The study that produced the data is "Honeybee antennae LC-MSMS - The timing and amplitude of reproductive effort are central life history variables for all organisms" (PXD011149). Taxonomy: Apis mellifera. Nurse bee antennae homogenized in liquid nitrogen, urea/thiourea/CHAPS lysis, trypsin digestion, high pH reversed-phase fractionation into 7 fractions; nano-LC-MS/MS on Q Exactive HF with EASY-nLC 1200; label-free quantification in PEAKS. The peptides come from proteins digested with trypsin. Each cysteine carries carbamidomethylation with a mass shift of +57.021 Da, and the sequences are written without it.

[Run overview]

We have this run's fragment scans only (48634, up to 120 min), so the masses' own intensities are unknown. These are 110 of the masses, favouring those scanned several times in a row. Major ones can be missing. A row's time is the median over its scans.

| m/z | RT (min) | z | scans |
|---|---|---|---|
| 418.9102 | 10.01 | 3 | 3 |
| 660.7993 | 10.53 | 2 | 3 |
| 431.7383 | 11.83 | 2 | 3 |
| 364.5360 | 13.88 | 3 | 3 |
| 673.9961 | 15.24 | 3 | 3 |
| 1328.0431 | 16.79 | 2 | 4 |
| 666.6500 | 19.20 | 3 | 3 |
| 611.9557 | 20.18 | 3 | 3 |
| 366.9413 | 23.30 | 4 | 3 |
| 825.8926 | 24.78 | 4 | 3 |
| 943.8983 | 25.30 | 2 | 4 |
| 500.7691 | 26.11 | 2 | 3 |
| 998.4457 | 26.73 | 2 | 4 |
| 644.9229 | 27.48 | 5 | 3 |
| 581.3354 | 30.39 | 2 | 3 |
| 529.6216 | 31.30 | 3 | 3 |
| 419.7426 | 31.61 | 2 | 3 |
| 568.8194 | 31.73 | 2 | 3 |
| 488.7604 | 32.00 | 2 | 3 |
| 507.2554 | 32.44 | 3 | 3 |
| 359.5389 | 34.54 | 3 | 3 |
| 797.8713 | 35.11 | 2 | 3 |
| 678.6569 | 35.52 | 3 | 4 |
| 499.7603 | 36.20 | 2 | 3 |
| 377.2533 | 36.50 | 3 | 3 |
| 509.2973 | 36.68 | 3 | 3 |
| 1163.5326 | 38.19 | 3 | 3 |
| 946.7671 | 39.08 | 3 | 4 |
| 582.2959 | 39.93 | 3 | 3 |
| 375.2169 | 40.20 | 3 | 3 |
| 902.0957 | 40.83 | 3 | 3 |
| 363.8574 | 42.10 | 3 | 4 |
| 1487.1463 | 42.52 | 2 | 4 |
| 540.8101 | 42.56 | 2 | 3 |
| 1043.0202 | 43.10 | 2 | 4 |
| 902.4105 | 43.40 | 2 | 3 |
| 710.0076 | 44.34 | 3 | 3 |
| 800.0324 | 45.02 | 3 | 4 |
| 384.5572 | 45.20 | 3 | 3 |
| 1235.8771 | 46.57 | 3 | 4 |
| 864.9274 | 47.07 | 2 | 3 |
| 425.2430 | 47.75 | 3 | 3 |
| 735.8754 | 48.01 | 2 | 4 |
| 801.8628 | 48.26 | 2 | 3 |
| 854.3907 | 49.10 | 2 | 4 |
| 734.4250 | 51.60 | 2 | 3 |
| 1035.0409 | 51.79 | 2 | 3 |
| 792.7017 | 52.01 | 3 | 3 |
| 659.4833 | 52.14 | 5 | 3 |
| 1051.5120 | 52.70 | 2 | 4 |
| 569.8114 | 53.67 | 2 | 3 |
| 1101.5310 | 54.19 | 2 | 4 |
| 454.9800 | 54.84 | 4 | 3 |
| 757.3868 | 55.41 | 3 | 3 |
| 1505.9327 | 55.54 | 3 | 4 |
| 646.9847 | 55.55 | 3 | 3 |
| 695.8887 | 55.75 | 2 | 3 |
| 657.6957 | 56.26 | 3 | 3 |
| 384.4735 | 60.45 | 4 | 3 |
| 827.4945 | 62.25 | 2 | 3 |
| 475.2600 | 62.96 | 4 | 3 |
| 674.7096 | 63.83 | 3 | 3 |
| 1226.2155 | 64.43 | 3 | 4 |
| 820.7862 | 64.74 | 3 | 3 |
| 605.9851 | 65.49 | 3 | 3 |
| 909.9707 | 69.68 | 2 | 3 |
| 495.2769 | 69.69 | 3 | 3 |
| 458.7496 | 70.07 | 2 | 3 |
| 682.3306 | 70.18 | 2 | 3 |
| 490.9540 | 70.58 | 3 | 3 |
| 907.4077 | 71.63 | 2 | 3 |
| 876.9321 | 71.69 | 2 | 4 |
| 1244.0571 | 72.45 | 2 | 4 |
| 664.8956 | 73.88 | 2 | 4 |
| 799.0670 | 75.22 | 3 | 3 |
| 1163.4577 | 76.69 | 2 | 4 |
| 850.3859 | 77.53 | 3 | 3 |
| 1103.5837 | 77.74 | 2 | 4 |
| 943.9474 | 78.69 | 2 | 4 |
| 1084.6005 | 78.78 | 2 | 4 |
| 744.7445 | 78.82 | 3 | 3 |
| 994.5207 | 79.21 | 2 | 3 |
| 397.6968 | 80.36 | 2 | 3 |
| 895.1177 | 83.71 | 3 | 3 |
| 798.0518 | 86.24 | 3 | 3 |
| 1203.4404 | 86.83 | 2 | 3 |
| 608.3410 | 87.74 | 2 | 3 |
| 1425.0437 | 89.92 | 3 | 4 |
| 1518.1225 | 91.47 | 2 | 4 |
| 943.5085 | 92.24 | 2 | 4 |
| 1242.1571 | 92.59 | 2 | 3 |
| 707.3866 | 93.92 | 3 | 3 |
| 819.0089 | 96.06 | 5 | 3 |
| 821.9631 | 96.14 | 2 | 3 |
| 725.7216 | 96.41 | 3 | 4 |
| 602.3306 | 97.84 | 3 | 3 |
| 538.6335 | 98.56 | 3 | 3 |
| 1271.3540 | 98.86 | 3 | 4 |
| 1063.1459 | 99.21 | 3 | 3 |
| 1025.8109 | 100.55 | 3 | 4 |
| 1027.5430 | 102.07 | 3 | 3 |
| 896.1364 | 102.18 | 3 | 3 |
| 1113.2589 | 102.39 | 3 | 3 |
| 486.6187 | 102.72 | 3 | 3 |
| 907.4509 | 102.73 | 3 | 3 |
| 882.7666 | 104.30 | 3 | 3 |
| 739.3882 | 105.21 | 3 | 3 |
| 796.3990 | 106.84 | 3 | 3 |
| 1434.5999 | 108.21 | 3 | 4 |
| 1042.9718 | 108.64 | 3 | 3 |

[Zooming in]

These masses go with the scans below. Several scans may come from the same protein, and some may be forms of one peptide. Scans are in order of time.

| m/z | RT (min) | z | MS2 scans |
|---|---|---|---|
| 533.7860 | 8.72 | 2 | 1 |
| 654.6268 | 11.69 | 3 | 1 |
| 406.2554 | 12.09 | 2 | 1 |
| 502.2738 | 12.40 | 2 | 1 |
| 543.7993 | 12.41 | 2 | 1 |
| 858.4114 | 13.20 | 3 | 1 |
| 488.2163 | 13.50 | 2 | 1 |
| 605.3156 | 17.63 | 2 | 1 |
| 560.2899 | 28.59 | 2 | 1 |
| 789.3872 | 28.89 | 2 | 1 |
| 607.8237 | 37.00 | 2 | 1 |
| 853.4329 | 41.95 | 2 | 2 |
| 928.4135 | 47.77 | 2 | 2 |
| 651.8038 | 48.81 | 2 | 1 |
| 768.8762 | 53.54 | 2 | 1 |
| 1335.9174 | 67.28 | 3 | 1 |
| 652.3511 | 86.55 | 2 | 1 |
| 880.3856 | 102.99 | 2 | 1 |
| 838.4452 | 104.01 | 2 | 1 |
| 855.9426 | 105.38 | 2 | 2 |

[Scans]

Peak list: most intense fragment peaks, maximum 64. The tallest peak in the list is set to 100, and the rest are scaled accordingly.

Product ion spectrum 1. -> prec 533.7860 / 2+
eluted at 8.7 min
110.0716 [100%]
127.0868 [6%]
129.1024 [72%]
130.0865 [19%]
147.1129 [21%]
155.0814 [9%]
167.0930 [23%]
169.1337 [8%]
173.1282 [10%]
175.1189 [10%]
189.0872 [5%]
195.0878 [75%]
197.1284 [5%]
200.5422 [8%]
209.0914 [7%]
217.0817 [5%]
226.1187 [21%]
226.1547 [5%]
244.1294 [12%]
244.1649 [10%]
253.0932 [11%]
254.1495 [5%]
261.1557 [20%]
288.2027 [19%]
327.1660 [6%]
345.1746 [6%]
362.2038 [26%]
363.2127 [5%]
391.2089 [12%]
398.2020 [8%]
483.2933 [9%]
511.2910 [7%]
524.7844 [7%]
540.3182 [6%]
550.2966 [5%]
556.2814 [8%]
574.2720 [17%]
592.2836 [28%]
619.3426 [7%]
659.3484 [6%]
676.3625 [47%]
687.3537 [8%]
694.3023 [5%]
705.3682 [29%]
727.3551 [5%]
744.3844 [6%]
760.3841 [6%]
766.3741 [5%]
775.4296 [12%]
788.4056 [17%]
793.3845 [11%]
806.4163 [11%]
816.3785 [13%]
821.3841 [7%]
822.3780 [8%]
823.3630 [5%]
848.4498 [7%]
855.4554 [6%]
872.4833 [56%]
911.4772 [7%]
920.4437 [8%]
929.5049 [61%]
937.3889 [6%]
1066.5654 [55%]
Peak identities: immonium H 110.0716, b2 195.0878, y1-H2O 129.1024, y10 929.5049, y9 872.4833, precursor 1066.5654, y7 676.3625, b8 705.3682, b7 592.2836, y3 362.2038, a2 167.0930, y1 147.1129, y2 261.1557, y1-NH3 130.0865, b9-H2O 788.4056, b7-H2O 574.2720, b4 391.2089, y2-NH3 244.1294, y8 775.4296, b9 806.4163, GP internal 155.0814, PVGSG internal 398.2020, PV-CO internal 169.1337, b8-H2O 687.3537, PVGSGI internal 511.2910, precursor-H2O++ 524.7844, y6 619.3426, y9-NH3 855.4554, GP-CO internal 127.0868, y3-NH3 345.1746, PV internal 197.1284, GPV internal 254.1495, a4 363.2127
Proposed peptides: {"HGPVGSGITNK": "confident"}
Protein: NADH dehydrogenase [ubiquinone] 1 beta subcomplex subunit 10 (552424, A0A7M7TG19)

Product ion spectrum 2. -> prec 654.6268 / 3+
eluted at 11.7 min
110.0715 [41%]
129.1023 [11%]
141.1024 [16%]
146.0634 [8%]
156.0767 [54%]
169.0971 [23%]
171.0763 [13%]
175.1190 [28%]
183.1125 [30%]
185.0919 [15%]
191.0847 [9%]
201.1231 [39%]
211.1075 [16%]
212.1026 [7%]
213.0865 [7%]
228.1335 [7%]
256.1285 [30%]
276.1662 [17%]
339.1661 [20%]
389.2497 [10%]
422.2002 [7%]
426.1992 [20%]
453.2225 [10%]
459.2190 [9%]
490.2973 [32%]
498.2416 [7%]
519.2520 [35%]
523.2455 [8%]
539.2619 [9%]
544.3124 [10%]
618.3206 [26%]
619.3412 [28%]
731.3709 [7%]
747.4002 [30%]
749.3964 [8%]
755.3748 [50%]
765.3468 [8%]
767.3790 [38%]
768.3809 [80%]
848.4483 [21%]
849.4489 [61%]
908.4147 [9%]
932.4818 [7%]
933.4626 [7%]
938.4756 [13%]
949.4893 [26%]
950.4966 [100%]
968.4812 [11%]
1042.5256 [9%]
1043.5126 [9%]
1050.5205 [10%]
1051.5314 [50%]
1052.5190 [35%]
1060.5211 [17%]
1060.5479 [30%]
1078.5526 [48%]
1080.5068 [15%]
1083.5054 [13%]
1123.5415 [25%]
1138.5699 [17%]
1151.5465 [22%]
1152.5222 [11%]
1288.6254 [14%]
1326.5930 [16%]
Peak identities: y8-H2O 950.4966, y6 755.3748, immonium H 110.0715, y4 519.2520, y1 175.1190, y5 618.3206, y11 1326.5930, y9 1083.5054, y8 968.4812, a2 191.0847
Proposed peptides: {"MSTGTSANEDNVHVSQER": "probable"}
Protein: Nucleoprotein TPR (LOC412508, A0A7M7GU02)
Apparently also in the isolation window: EVQTTQETITR (2+), giving y2 276.1662, y3 389.2497, y4 490.2973, y5 619.3412, y6 747.4002, y8 949.4893

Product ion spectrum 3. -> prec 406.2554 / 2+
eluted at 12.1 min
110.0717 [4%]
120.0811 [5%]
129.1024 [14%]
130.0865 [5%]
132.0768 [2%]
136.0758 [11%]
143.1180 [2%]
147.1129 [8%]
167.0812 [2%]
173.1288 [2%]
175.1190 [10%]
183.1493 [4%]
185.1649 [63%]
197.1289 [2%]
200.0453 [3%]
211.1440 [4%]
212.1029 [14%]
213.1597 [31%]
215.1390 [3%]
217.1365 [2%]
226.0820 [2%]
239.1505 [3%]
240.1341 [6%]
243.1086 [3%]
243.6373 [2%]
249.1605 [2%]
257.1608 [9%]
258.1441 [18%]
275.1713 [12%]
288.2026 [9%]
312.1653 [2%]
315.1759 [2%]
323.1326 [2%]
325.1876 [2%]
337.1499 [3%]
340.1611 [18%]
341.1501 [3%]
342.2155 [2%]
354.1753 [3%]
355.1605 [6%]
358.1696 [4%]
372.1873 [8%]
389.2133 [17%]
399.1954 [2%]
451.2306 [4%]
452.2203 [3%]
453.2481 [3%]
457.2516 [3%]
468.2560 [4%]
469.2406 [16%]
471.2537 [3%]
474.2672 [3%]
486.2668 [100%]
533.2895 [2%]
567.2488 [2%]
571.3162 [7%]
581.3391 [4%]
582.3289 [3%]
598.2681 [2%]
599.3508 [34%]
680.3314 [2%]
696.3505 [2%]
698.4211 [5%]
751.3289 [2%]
Peak identities: y4 486.2668, a2 185.1649, y5 599.3508, b2 213.1597, PNQ internal 340.1611, y2-NH3 258.1441, y3 389.2133, y4-NH3 469.2406, y1-H2O 129.1024, PN internal 212.1029, y2 275.1713, y2-H2O 257.1608, y3-NH3 372.1873, y1 147.1129, y1-NH3 130.0865, y6 698.4211, IP internal 211.1440, y4-H2O 468.2560, IP-CO internal 183.1493, y5-NH3 582.3289, NQ internal 243.1086, IPNQ internal 453.2481, IPN internal 325.1876, y4++ 243.6373
Proposed peptides: {"IVIPNQK": "confident"}
Protein: NADH dehydrogenase [ubiquinone] 1 beta subcomplex subunit 10 (552424, A0A7M7TG19)

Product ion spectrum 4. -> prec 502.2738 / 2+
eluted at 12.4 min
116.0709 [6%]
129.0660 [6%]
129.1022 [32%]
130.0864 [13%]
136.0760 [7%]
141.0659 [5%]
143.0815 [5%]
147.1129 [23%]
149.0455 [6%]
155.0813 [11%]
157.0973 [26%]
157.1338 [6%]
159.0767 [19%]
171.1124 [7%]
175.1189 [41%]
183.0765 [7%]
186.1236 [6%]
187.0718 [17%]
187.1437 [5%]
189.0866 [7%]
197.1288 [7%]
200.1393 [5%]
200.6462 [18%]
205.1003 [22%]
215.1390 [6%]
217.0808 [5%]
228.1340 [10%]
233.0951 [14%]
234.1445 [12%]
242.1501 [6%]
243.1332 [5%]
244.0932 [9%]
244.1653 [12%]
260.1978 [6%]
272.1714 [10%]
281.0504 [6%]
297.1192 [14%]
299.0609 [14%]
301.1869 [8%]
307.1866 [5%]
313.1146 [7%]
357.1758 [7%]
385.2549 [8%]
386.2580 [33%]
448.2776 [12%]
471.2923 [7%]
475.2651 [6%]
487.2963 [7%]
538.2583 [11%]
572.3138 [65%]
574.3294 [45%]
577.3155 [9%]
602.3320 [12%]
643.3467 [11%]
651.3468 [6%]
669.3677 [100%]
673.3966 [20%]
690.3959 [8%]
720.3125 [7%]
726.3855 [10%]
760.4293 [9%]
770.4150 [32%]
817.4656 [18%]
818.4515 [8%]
Peak identities: b6 669.3677, y1-H2O 129.1022, b7 770.4150, y1 147.1129, b3-NH3 297.1192, y1-NH3 130.0864, y2 234.1445, y4 448.2776, b5-H2O 538.2583, y5 577.3155, y6 690.3959, b2-NH3 183.0765, NLE internal 357.1758, b6-H2O 651.3468
Proposed peptides: {"QANLELTSK": "confident"}
Protein: Nucleoprotein TPR (LOC412508, A0A7M7GU02)
Apparently also in the isolation window: DAGSVSALQR (2+), giving y1 175.1189, b2 187.0718, b3 244.0932, y4 487.2963, y5 574.3294, y6 673.3966, y7 760.4293

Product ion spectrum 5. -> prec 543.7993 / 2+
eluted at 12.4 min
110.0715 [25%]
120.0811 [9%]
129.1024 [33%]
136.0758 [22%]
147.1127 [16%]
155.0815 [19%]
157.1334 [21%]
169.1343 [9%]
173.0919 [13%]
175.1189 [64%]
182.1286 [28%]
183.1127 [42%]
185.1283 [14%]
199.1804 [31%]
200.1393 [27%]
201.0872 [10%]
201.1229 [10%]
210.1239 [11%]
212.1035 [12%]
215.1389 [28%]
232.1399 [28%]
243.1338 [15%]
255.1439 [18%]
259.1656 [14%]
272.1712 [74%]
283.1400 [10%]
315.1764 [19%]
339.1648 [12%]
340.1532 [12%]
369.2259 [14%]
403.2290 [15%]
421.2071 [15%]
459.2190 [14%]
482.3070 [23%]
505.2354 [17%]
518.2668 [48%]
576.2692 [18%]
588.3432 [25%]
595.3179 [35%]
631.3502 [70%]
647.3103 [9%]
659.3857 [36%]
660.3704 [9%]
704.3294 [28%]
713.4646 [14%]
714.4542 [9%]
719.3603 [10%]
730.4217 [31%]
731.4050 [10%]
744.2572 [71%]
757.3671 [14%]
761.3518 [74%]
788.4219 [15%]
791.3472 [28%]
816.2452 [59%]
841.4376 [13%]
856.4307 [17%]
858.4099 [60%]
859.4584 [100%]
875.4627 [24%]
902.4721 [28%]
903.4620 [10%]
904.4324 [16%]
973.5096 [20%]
Peak identities: y1 175.1189, y6 659.3857, y8 902.4721, y5 588.3432, a2 157.1334, y9 973.5096, y7 788.4219, b2 185.1283
Proposed peptides: {"IANEATAQLR": "probable"}
Protein: Nucleoprotein TPR (LOC412508, A0A7M7GU02)

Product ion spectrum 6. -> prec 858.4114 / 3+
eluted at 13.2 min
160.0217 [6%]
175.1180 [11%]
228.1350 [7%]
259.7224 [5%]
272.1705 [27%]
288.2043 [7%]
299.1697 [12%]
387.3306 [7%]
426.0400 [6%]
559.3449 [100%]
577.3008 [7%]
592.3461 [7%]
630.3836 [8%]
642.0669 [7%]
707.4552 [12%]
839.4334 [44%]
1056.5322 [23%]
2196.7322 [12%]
Peak identities: none
Proposed peptides: unassigned

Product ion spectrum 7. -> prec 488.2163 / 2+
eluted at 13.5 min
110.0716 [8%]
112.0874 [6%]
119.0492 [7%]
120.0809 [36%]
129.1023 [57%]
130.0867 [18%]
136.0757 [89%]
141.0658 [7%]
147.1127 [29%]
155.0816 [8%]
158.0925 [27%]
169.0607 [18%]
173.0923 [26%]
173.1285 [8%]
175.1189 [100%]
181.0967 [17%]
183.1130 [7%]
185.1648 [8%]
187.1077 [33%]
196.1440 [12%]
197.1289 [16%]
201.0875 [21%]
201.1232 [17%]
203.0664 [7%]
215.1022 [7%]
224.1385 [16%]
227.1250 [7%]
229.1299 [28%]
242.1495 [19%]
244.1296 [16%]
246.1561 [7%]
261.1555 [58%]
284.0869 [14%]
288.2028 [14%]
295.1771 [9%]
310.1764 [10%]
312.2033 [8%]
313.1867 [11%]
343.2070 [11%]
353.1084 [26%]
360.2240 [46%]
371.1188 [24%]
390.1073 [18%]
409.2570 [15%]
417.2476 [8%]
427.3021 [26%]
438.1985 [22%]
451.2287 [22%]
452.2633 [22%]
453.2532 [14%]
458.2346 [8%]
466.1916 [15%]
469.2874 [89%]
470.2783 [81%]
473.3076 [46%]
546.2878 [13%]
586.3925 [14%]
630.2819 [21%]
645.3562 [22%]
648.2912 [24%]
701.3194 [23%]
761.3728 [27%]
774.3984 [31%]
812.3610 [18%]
Peak identities: immonium Y 136.0757, y1-H2O 129.1023, y1 147.1127, y1-NH3 130.0867, y6 812.3610, y2 310.1764
Proposed peptides: {"YCNDLYK": "possible"}
Protein: NADH dehydrogenase [ubiquinone] 1 beta subcomplex subunit 10 (552424, A0A7M7TG19), if the peptide is right

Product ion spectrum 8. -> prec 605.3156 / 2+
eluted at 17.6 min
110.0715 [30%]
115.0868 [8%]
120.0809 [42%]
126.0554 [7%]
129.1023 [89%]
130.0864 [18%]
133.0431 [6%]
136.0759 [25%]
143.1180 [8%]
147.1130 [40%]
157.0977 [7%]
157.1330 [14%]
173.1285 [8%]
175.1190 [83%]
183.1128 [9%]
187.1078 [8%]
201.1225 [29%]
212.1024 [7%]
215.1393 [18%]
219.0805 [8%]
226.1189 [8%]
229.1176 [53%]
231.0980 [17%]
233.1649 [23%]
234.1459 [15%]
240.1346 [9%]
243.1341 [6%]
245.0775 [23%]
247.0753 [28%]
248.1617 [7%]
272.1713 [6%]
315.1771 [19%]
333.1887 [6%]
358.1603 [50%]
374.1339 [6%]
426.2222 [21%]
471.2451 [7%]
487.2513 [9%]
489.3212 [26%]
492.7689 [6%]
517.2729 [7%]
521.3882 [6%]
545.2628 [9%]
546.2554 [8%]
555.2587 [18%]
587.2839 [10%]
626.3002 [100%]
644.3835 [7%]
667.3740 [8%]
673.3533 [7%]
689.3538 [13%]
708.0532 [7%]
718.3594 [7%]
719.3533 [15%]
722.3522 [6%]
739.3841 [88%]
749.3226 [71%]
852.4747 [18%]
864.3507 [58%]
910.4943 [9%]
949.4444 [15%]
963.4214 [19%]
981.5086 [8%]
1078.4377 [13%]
Peak identities: y5 626.3002, y6 739.3841, y1 175.1190, b2 229.1176, b3 358.1603, immonium H 110.0715, a2 201.1225, y3 426.2222, y4 555.2587, y7 852.4747, y8 981.5086, b4 471.2451, y6-NH3 722.3522
Proposed peptides: {"LDELIAENHR": "confident"}
Protein: Nucleoprotein TPR (LOC412508, A0A7M7GU02)

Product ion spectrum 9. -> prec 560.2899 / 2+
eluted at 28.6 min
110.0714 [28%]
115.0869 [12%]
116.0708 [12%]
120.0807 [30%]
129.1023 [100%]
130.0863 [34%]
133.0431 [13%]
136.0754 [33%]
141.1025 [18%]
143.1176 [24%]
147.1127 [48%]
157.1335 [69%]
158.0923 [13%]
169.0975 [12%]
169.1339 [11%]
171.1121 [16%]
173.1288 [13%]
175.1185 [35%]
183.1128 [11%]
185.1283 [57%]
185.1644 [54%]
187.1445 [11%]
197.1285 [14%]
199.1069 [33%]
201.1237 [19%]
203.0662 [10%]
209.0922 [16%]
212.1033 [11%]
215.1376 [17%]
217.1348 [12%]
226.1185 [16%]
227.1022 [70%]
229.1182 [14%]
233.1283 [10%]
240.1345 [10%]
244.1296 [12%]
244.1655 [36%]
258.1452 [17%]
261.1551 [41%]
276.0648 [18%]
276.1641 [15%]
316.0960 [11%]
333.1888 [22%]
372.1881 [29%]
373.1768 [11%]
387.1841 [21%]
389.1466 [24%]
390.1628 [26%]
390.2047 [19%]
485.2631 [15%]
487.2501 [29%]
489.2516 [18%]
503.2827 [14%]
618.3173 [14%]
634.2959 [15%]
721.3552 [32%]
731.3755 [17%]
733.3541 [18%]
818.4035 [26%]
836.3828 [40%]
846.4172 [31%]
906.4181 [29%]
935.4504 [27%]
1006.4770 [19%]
Peak identities: y1-H2O 129.1023, a2 157.1335, b2 185.1283, y1 147.1127, y2 261.1551, y7 836.3828, y1-NH3 130.0863, y6 721.3552, y3-H2O 372.1881, y8 935.4504, y4 503.2827, y2-NH3 244.1296
Proposed peptides: {"LAVDSMIENK": "confident"}
Protein: Uncharacterized protein LOC551214 isoform X1 (LOC551214, A0A7M7MV71)

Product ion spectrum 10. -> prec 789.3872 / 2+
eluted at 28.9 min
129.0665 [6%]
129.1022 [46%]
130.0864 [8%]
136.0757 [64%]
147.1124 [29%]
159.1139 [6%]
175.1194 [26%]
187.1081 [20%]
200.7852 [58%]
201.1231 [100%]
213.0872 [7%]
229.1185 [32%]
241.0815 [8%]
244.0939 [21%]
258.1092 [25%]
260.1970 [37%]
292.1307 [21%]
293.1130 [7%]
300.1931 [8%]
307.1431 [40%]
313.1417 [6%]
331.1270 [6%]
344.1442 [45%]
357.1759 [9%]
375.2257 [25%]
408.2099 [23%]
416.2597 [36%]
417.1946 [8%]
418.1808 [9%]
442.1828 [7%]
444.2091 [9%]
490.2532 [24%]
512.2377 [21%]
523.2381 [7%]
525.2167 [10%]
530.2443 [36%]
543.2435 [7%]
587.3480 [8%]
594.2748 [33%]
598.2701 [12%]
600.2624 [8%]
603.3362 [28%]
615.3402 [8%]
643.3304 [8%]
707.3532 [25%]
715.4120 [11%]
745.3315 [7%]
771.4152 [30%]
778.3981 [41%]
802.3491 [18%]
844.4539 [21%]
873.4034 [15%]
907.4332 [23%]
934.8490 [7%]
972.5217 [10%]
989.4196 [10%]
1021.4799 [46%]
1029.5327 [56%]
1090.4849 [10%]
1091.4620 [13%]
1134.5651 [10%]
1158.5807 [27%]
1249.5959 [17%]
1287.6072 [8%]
Peak identities: b2 201.1231, y10 1021.4799, y1-H2O 129.1022, y8 778.3981, y6 594.2748, y1 147.1124, y7 707.3532, y4 408.2099, y9 907.4332, y12 1249.5959, y11 1134.5651, b4 444.2091, QDL internal 357.1759, y1-NH3 130.0864, y5 523.2381, SQD internal 331.1270
Proposed peptides: {"LSQDLNEALADSSSK": "confident"}
Protein: Nucleoprotein TPR (LOC412508, A0A7M7GU02)
Apparently also in the isolation window: GAYEEGQEQLEAVR (2+), giving b2 129.0665, y1 175.1194, b3 292.1307, y5 587.3480, y6 715.4120, y7 844.4539, y9 1029.5327, y10 1158.5807

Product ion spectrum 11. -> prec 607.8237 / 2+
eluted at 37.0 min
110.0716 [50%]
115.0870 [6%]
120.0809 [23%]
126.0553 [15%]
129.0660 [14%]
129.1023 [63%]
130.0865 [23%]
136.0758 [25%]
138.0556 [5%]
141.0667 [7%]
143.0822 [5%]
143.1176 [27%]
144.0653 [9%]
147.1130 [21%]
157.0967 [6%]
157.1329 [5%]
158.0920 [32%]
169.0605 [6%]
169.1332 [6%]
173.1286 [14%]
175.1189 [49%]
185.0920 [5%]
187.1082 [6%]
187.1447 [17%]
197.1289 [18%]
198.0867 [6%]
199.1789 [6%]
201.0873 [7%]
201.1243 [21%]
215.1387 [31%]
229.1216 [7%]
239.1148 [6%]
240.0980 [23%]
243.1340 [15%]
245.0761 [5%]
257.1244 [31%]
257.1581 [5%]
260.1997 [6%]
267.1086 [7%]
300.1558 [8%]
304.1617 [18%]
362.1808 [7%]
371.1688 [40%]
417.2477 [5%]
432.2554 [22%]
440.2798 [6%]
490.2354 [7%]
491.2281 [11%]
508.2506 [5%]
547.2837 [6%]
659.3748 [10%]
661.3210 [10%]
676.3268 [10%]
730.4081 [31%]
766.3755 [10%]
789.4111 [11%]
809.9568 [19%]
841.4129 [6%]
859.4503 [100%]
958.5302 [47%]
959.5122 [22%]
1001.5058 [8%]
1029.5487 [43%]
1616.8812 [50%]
Peak identities: y7 859.4503, y1 175.1189, y8 958.5302, y9 1029.5487, a2 158.0920, y6 730.4081, b3 257.1244, b3-NH3 240.0980, y2 304.1617, y5 659.3748, AVE internal 300.1558, b3-H2O 239.1148, b2-NH3 169.0605, y3 417.2477
Proposed peptides: {"NAAVEALELER": "confident"}
Protein: Nucleoprotein TPR (LOC412508, A0A7M7GU02)

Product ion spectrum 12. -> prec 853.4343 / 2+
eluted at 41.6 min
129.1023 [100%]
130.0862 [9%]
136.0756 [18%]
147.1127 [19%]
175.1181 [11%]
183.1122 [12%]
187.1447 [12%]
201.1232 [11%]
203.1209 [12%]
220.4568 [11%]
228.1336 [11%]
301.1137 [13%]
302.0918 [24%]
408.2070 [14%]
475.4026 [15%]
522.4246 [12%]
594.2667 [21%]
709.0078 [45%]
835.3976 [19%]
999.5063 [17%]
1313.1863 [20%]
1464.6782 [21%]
Relative to scan 10, the neutral mass is about 128.09 Da heavier. Shared peaks include scan 10's y1, y4 and y6.
Peak identities: y1-H2O 129.1023, y6 594.2667, y14 1464.6782, y1 147.1127, b9 999.5063, y4 408.2070, y1-NH3 130.0862
Proposed peptides: {"KLSQDLNEALADSSSK": "probable"}
Protein: Nucleoprotein TPR (LOC412508, A0A7M7GU02)

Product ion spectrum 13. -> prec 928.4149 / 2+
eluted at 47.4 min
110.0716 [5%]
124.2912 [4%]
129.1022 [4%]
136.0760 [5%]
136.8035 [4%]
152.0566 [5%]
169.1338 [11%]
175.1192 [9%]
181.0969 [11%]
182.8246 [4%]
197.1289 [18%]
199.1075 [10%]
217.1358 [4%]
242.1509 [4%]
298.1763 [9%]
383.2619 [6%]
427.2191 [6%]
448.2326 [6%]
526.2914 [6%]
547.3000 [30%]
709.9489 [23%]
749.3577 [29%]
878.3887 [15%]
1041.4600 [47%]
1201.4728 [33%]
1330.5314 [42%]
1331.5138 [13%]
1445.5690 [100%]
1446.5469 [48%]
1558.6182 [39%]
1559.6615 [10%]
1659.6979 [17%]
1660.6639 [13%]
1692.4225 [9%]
Peak identities: y11 1445.5690, y8 1041.4600, y10 1330.5314, y4 547.3000, y6 749.3577, b2 197.1289, y13 1659.6979, y7 878.3887, a2 169.1338, PT-H2O internal 181.0969, PT internal 199.1075, y1 175.1192, b3 298.1763, y3 448.2326, PTID internal 427.2191, b5 526.2914, immonium Y 136.0760
Proposed peptides: {"VPTIDECYESDVICR": "confident"}
Protein: NADH dehydrogenase [ubiquinone] 1 beta subcomplex subunit 10 (552424, A0A7M7TG19)

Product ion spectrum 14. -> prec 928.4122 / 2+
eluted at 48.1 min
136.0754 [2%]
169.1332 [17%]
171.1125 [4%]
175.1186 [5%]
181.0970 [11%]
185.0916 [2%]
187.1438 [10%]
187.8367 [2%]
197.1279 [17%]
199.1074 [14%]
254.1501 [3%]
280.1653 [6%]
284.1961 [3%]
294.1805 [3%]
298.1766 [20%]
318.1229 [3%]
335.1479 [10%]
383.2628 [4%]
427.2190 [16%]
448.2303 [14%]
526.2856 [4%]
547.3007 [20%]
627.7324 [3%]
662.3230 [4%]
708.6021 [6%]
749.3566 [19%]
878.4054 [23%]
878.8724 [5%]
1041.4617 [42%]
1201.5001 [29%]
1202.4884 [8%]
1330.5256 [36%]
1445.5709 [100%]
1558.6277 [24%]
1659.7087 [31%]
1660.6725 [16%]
The same precursor as scan 13. Shared peaks include scan 13's y3, y4, y6, y7, y8, y10, y11 and y13.
Peak identities: y11 1445.5709, y8 1041.4617, y10 1330.5256, y13 1659.7087, y9 1201.5001, y12 1558.6277, y7 878.4054, y4 547.3007, b3 298.1766, y6 749.3566, a2 169.1332, b2 197.1279, PTID internal 427.2190, PT internal 199.1074, y3 448.2303, PT-H2O internal 181.0970, y2 335.1479, b3-H2O 280.1653, y14++ 878.8724, y1 175.1186, y5 662.3230, b5 526.2856, PT-CO internal 171.1125, y2-NH3 318.1229, immonium Y 136.0754
Proposed peptides: {"VPTIDECYESDVICR": "confident"}
Protein: NADH dehydrogenase [ubiquinone] 1 beta subcomplex subunit 10 (552424, A0A7M7TG19)

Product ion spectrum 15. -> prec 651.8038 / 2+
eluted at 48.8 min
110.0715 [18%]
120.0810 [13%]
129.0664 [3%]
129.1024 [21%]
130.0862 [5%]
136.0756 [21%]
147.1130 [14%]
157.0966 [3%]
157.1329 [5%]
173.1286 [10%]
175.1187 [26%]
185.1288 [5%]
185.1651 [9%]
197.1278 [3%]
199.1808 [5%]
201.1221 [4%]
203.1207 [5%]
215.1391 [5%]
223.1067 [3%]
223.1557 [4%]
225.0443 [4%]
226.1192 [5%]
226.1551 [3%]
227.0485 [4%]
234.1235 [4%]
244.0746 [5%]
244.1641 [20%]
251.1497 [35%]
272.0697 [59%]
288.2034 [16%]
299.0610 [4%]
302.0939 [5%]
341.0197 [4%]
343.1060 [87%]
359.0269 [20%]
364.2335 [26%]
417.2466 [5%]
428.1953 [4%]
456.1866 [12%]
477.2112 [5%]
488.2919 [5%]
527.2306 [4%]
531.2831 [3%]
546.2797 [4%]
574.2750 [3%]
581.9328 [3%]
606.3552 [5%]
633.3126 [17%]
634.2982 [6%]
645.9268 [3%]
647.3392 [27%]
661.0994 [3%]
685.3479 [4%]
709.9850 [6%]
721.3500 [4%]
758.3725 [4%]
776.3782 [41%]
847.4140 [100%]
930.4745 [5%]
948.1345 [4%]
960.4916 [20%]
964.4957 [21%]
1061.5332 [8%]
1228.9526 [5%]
Peak identities: y7 847.4140, b3 343.1060, b2 272.0697, y6 776.3782, y5 647.3392, y1 175.1187, y8 960.4916, y2 288.2034, b4 456.1866, y3 417.2466, a2 244.0746, AL internal 185.1288, AL-CO internal 157.1329, y6-H2O 758.3725, b5 527.2306, a4 428.1953, y4 546.2797
Proposed peptides: {"CQ[-17.0265]ALAETEEIR": "likely"}
Protein: Nucleoprotein TPR (LOC412508, A0A7M7GU02), if the peptide is right

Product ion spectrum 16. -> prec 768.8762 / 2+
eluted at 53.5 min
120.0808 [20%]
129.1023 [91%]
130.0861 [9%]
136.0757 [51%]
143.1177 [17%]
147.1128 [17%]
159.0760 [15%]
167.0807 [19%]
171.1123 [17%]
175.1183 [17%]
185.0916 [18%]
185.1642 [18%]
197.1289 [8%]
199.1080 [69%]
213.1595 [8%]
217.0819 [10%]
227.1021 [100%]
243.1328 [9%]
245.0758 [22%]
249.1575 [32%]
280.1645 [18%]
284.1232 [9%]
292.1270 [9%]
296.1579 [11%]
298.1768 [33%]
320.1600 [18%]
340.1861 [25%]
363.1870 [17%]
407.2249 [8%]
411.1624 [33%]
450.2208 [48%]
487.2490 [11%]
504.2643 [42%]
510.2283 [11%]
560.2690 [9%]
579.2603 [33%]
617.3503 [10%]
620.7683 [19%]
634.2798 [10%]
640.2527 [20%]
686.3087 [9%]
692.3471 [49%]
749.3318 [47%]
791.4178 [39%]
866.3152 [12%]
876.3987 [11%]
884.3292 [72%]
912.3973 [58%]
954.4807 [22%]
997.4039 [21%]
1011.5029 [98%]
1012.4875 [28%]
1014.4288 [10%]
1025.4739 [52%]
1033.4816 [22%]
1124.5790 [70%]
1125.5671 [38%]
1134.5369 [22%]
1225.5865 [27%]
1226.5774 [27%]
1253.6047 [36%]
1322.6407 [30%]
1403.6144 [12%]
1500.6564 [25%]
Peak identities: y9 1011.5029, y1-H2O 129.1023, y10 1124.5790, immonium Y 136.0757, y6 692.3471, y4 450.2208, y7 791.4178, y11 1253.6047, y5 579.2603, PEL internal 340.1861, y8 954.4807, GYV internal 320.1600, y1 147.1128, y3 363.1870, a2 159.0760, y1-NH3 130.0861, PELGY internal 560.2690, b3 284.1232
Proposed peptides: {"DAPELGYVIESTDK": "confident"}
Protein: Nuclear protein localization protein 4 homolog (LOC409841, A0A7M7H7D0)

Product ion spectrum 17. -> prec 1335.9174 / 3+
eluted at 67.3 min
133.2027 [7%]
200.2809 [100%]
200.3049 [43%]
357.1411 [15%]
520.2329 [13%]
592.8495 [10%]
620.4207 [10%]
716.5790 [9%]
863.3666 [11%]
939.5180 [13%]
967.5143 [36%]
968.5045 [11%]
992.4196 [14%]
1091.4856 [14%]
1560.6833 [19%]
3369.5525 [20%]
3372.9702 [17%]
Peak identities: b9 967.5143, y14 1560.6833, PGSD internal 357.1411, y8 992.4196, y9 1091.4856, a9 939.5180, y4 520.2329, y7 863.3666
Proposed peptides: {"RTEEAGPLISGDDDAVDTGEGTEEPGSDIVEDEVEESR selected as M+1": "possible"}
Protein: Nucleoprotein TPR (LOC412508, A0A7M7GU02), if the peptide is right

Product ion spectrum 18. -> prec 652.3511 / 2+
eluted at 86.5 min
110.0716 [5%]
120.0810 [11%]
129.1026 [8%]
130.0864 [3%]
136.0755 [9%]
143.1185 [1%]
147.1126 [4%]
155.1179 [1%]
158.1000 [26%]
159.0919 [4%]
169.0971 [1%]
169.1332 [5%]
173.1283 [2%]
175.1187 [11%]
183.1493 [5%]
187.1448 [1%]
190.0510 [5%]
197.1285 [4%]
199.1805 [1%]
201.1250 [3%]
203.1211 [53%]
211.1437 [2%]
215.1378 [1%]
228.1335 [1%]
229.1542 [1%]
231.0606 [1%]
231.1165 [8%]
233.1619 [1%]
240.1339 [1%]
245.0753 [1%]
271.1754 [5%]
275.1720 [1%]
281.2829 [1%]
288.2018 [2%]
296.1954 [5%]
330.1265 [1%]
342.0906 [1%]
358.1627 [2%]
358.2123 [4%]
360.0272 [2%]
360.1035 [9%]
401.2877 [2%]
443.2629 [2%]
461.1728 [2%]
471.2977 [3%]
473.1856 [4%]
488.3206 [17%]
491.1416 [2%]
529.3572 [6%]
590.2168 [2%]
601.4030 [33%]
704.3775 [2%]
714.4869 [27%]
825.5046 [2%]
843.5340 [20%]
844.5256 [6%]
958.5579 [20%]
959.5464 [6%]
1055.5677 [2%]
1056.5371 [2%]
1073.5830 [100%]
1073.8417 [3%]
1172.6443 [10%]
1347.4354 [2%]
Peak identities: y9 1073.5830, a2 203.1211, y5 601.4030, y6 714.4869, y8 958.5579, y7 843.5340, y4 488.3206, y1 175.1187, y10 1172.6443, DDE internal 360.1035, b2 231.1165, y2-NH3 271.1754, DDEI internal 473.1856, LS internal 201.1250, y4-NH3 471.2977, y2 288.2018, y9-H2O 1055.5677, DEI internal 358.1627, y3 401.2877, LS-CO internal 173.1283, b4 461.1728, b5 590.2168, DD internal 231.0606, DE internal 245.0753, DDE-H2O internal 342.0906
Proposed peptides: {"MVDDEILSILR": "confident"}
Protein: NADH dehydrogenase [ubiquinone] 1 beta subcomplex subunit 10 (552424, A0A7M7TG19)

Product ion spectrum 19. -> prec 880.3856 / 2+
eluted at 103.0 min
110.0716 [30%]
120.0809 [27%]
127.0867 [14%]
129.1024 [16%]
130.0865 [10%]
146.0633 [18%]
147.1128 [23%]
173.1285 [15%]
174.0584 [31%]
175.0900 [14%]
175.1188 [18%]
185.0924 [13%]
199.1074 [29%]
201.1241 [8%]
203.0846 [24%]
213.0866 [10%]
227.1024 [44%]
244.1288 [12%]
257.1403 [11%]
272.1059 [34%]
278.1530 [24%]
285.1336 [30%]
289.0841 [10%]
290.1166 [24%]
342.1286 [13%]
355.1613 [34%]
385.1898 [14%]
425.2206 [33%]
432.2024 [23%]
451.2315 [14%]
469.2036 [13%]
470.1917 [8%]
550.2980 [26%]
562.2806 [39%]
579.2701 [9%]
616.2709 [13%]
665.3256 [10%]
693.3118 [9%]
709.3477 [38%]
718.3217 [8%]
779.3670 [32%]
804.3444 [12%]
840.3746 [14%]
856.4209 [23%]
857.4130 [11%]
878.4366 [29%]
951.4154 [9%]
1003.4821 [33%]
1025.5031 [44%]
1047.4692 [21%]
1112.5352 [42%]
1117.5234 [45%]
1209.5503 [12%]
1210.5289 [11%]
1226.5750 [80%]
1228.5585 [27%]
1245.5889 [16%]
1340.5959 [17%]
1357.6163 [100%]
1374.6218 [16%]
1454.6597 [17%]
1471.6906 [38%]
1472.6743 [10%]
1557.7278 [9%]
Peak identities: y10-NH3 1357.6163, y8 1117.5234, PE internal 227.1024, y4 562.2806, y5 709.3477, y11 1471.6906, PEQ internal 355.1613, y3 425.2206, y7 1003.4821, b1 174.0584, FH internal 285.1336, immonium H 110.0716, PE-CO internal 199.1074, immonium F 120.0809, y9-NH3 1228.5585, y2 278.1530, FFH internal 432.2024, y6 856.4209, y1 147.1128, a1 146.0633, y11-NH3 1454.6597, y1-H2O 129.1024, y10 1374.6218, y9 1245.5889, PEQN internal 469.2036, DPE internal 342.1286, PEQNF internal 616.2709, DP-CO internal 185.0924, FH-CO internal 257.1403, y1-NH3 130.0865, DP internal 213.0866, b2 289.0841, FFFH internal 579.2701
Proposed peptides: {"[+42.0106]-MDPEQNFFFHFMK": "confident"}
Protein: NADH dehydrogenase [ubiquinone] 1 beta subcomplex subunit 10 (552424, A0A7M7TG19)
Apparently also in the isolation window: AMSIMNSFVNDVFER (2+), giving y1 175.1188, b2 203.0846, b3 290.1166, y3 451.2315, y4 550.2980, y5 665.3256, y6 779.3670, y7 878.4366, y8 1025.5031, y9 1112.5352, b11 1210.5289, y10 1226.5750, y13 1557.7278

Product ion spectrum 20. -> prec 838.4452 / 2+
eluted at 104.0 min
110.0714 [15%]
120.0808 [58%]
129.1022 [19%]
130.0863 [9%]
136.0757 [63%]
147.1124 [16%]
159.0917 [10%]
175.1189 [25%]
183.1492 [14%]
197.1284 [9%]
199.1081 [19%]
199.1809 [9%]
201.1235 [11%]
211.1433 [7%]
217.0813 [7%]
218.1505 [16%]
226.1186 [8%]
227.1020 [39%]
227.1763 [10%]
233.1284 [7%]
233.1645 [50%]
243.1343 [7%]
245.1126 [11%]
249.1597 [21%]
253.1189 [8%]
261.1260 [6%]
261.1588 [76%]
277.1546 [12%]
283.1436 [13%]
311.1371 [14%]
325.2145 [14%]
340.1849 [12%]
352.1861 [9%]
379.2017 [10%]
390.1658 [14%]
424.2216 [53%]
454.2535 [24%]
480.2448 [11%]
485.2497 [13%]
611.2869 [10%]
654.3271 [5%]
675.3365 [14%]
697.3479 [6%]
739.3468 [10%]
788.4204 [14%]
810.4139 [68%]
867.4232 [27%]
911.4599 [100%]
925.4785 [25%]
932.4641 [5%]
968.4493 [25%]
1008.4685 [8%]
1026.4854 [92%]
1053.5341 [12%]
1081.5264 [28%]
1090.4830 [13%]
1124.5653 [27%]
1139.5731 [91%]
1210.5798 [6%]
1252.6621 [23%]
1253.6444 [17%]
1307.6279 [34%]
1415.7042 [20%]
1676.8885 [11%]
Peak identities: y7 911.4599, y8 1026.4854, y9 1139.5731, b2 261.1588, y6 810.4139, immonium Y 136.0757, immonium F 120.0808, b3 424.2216, a2 233.1645, y1 175.1189, y10 1252.6621, YL-CO internal 249.1597, y11 1415.7042, TP internal 199.1081, FY internal 311.1371, y3 485.2497, FY-CO internal 283.1436, YL internal 277.1546, LL internal 227.1763, PV internal 197.1284, LL-CO internal 199.1809, y8-H2O 1008.4685, DT internal 217.0813
Proposed peptides: {"LFYLLDTPVEYFR": "probable"}
Protein: NADH dehydrogenase [ubiquinone] 1 beta subcomplex subunit 10 (552424, A0A7M7TG19)

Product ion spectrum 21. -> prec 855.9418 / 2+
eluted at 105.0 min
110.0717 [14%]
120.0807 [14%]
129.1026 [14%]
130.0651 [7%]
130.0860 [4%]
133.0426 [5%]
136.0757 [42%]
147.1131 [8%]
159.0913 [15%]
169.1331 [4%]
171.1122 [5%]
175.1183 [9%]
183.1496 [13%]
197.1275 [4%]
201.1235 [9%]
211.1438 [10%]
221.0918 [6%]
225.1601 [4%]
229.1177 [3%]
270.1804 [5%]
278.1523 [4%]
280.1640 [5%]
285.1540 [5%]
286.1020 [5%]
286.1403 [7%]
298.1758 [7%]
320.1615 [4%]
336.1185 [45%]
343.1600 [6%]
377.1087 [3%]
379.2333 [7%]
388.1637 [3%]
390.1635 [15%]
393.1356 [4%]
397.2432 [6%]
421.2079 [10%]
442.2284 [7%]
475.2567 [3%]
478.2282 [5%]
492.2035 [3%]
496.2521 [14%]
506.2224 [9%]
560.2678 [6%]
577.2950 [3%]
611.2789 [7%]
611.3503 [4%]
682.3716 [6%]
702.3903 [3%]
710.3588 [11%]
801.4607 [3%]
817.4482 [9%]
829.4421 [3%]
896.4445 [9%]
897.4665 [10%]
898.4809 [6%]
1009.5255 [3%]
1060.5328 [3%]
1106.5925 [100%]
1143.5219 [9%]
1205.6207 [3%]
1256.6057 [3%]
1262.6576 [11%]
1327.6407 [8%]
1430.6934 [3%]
Peak identities: y10 1106.5925, b3 336.1185, immonium Y 136.0757, y1-H2O 129.1026, y4 496.2521, immonium F 120.0807, PL-CO internal 183.1496, y6 710.3588, y12 1262.6576, PL internal 211.1438, y8 896.4445, LS internal 201.1235, b5 506.2224, y1 147.1131, PLS internal 298.1758, y5 611.2789, GDI internal 286.1403, VPLS internal 397.2432, b2 221.0918, GDIG internal 343.1600, IGV internal 270.1804, a5 478.2282, PLS-H2O internal 280.1640, IG internal 171.1122, y2 278.1523, y1-NH3 130.0860, VP-CO internal 169.1331, VP internal 197.1275, y9 1009.5255, DI internal 229.1177
Proposed peptides: {"YGDIGVPLSVVDAFMK": "confident"}
Protein: NADH dehydrogenase [ubiquinone] 1 beta subcomplex subunit 10 (552424, A0A7M7TG19)

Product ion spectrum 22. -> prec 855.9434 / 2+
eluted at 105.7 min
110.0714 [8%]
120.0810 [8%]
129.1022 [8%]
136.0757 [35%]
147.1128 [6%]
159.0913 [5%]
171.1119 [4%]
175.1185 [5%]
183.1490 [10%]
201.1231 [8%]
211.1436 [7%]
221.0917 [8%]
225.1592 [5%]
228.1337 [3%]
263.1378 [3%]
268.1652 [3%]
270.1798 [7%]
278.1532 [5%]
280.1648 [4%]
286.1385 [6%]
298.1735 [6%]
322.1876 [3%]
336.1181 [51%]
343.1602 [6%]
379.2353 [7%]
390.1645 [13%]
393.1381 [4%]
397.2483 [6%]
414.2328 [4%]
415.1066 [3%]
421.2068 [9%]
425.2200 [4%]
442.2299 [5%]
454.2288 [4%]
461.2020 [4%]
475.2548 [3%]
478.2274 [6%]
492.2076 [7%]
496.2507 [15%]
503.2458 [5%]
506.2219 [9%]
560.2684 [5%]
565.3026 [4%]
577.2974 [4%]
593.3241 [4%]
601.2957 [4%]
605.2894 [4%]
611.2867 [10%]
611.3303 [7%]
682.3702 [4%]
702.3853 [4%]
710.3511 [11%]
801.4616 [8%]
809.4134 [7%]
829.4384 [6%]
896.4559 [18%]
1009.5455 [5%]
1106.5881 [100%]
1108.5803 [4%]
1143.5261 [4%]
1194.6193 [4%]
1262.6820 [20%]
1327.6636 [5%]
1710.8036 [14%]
The same precursor as scan 21. Recurring here: scan 21's y2, y4, y5, y6, y8, y9, y10 and y12.
Peak identities: y10 1106.5881, b3 336.1181, immonium Y 136.0757, y12 1262.6820, y8 896.4559, y4 496.2507, y6 710.3511, PL-CO internal 183.1490, y5 611.2867, b5 506.2219, y1-H2O 129.1022, immonium F 120.0810, LS internal 201.1231, b2 221.0917, PL internal 211.1436, IGV internal 270.1798, y7 809.4134, PLS internal 298.1735, GDI internal 286.1385, a5 478.2274, y1 147.1128, GDIG internal 343.1602, y2 278.1532, y9 1009.5455, PLS-H2O internal 280.1648, y3 425.2200, a6 577.2974, b6 605.2894, IG internal 171.1119
Proposed peptides: {"YGDIGVPLSVVDAFMK": "confident"}
Protein: NADH dehydrogenase [ubiquinone] 1 beta subcomplex subunit 10 (552424, A0A7M7TG19)

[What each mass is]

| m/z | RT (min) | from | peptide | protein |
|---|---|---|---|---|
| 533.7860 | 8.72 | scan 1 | HGPVGSGITNK | NADH dehydrogenase [ubiquinone] 1 beta subcomplex subunit 10 (A0A7M7TG19) |
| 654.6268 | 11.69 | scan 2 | MSTGTSANEDNVHVSQER | Nucleoprotein TPR (A0A7M7GU02) |
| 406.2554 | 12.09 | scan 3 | IVIPNQK | NADH dehydrogenase [ubiquinone] 1 beta subcomplex subunit 10 (A0A7M7TG19) |
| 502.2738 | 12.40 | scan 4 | QANLELTSK | Nucleoprotein TPR (A0A7M7GU02) |
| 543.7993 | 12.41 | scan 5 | IANEATAQLR | Nucleoprotein TPR (A0A7M7GU02) |
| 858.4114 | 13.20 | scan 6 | unassigned | - |
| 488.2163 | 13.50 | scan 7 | YCNDLYK (uncertain) | NADH dehydrogenase [ubiquinone] 1 beta subcomplex subunit 10 (A0A7M7TG19), if the peptide is right |
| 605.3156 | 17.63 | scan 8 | LDELIAENHR | Nucleoprotein TPR (A0A7M7GU02) |
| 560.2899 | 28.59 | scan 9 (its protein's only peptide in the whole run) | LAVDSMIENK | Uncharacterized protein LOC551214 isoform X1 (A0A7M7MV71) (rests on one peptide) |
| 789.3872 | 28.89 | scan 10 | LSQDLNEALADSSSK | Nucleoprotein TPR (A0A7M7GU02) |
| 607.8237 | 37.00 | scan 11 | NAAVEALELER | Nucleoprotein TPR (A0A7M7GU02) |
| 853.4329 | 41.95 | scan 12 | KLSQDLNEALADSSSK | Nucleoprotein TPR (A0A7M7GU02) |
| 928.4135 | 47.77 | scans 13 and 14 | VPTIDECYESDVICR | NADH dehydrogenase [ubiquinone] 1 beta subcomplex subunit 10 (A0A7M7TG19) |
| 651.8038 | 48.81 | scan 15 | CQ[-17.0265]ALAETEEIR (uncertain) | Nucleoprotein TPR (A0A7M7GU02), if the peptide is right |
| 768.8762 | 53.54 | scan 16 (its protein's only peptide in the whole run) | DAPELGYVIESTDK | Nuclear protein localization protein 4 homolog (A0A7M7H7D0) (rests on one peptide) |
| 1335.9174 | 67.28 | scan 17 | RTEEAGPLISGDDDAVDTGEGTEEPGSDIVEDEVEESR selected as M+1 (uncertain) | Nucleoprotein TPR (A0A7M7GU02), if the peptide is right |
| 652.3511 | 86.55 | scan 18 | MVDDEILSILR | NADH dehydrogenase [ubiquinone] 1 beta subcomplex subunit 10 (A0A7M7TG19) |
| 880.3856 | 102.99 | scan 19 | [+42.0106]-MDPEQNFFFHFMK | NADH dehydrogenase [ubiquinone] 1 beta subcomplex subunit 10 (A0A7M7TG19) |
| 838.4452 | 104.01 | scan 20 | LFYLLDTPVEYFR | NADH dehydrogenase [ubiquinone] 1 beta subcomplex subunit 10 (A0A7M7TG19) |
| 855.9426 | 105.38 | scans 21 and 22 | YGDIGVPLSVVDAFMK | NADH dehydrogenase [ubiquinone] 1 beta subcomplex subunit 10 (A0A7M7TG19) |

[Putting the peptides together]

- Scans 1, 3, 13, 14, 18, 19, 20, 21 and 22: 7 peptides of NADH dehydrogenase [ubiquinone] 1 beta subcomplex subunit 10 (552424, A0A7M7TG19). These scans cover residues 1-13, 15-27, 30-36, 48-62, 74-84, 120-135 and 146-156 of its 160 residues. Scan 7 may belong here too.
- Scans 2, 4, 5, 8, 10, 11 and 12: 7 peptides of Nucleoprotein TPR (LOC412508, A0A7M7GU02). These scans cover residues 242-251, 462-471, 1120-1130, 1435-1450, 1508-1525 and 1539-1547 of its 2378 residues. Scans 15 and 17 may belong here too.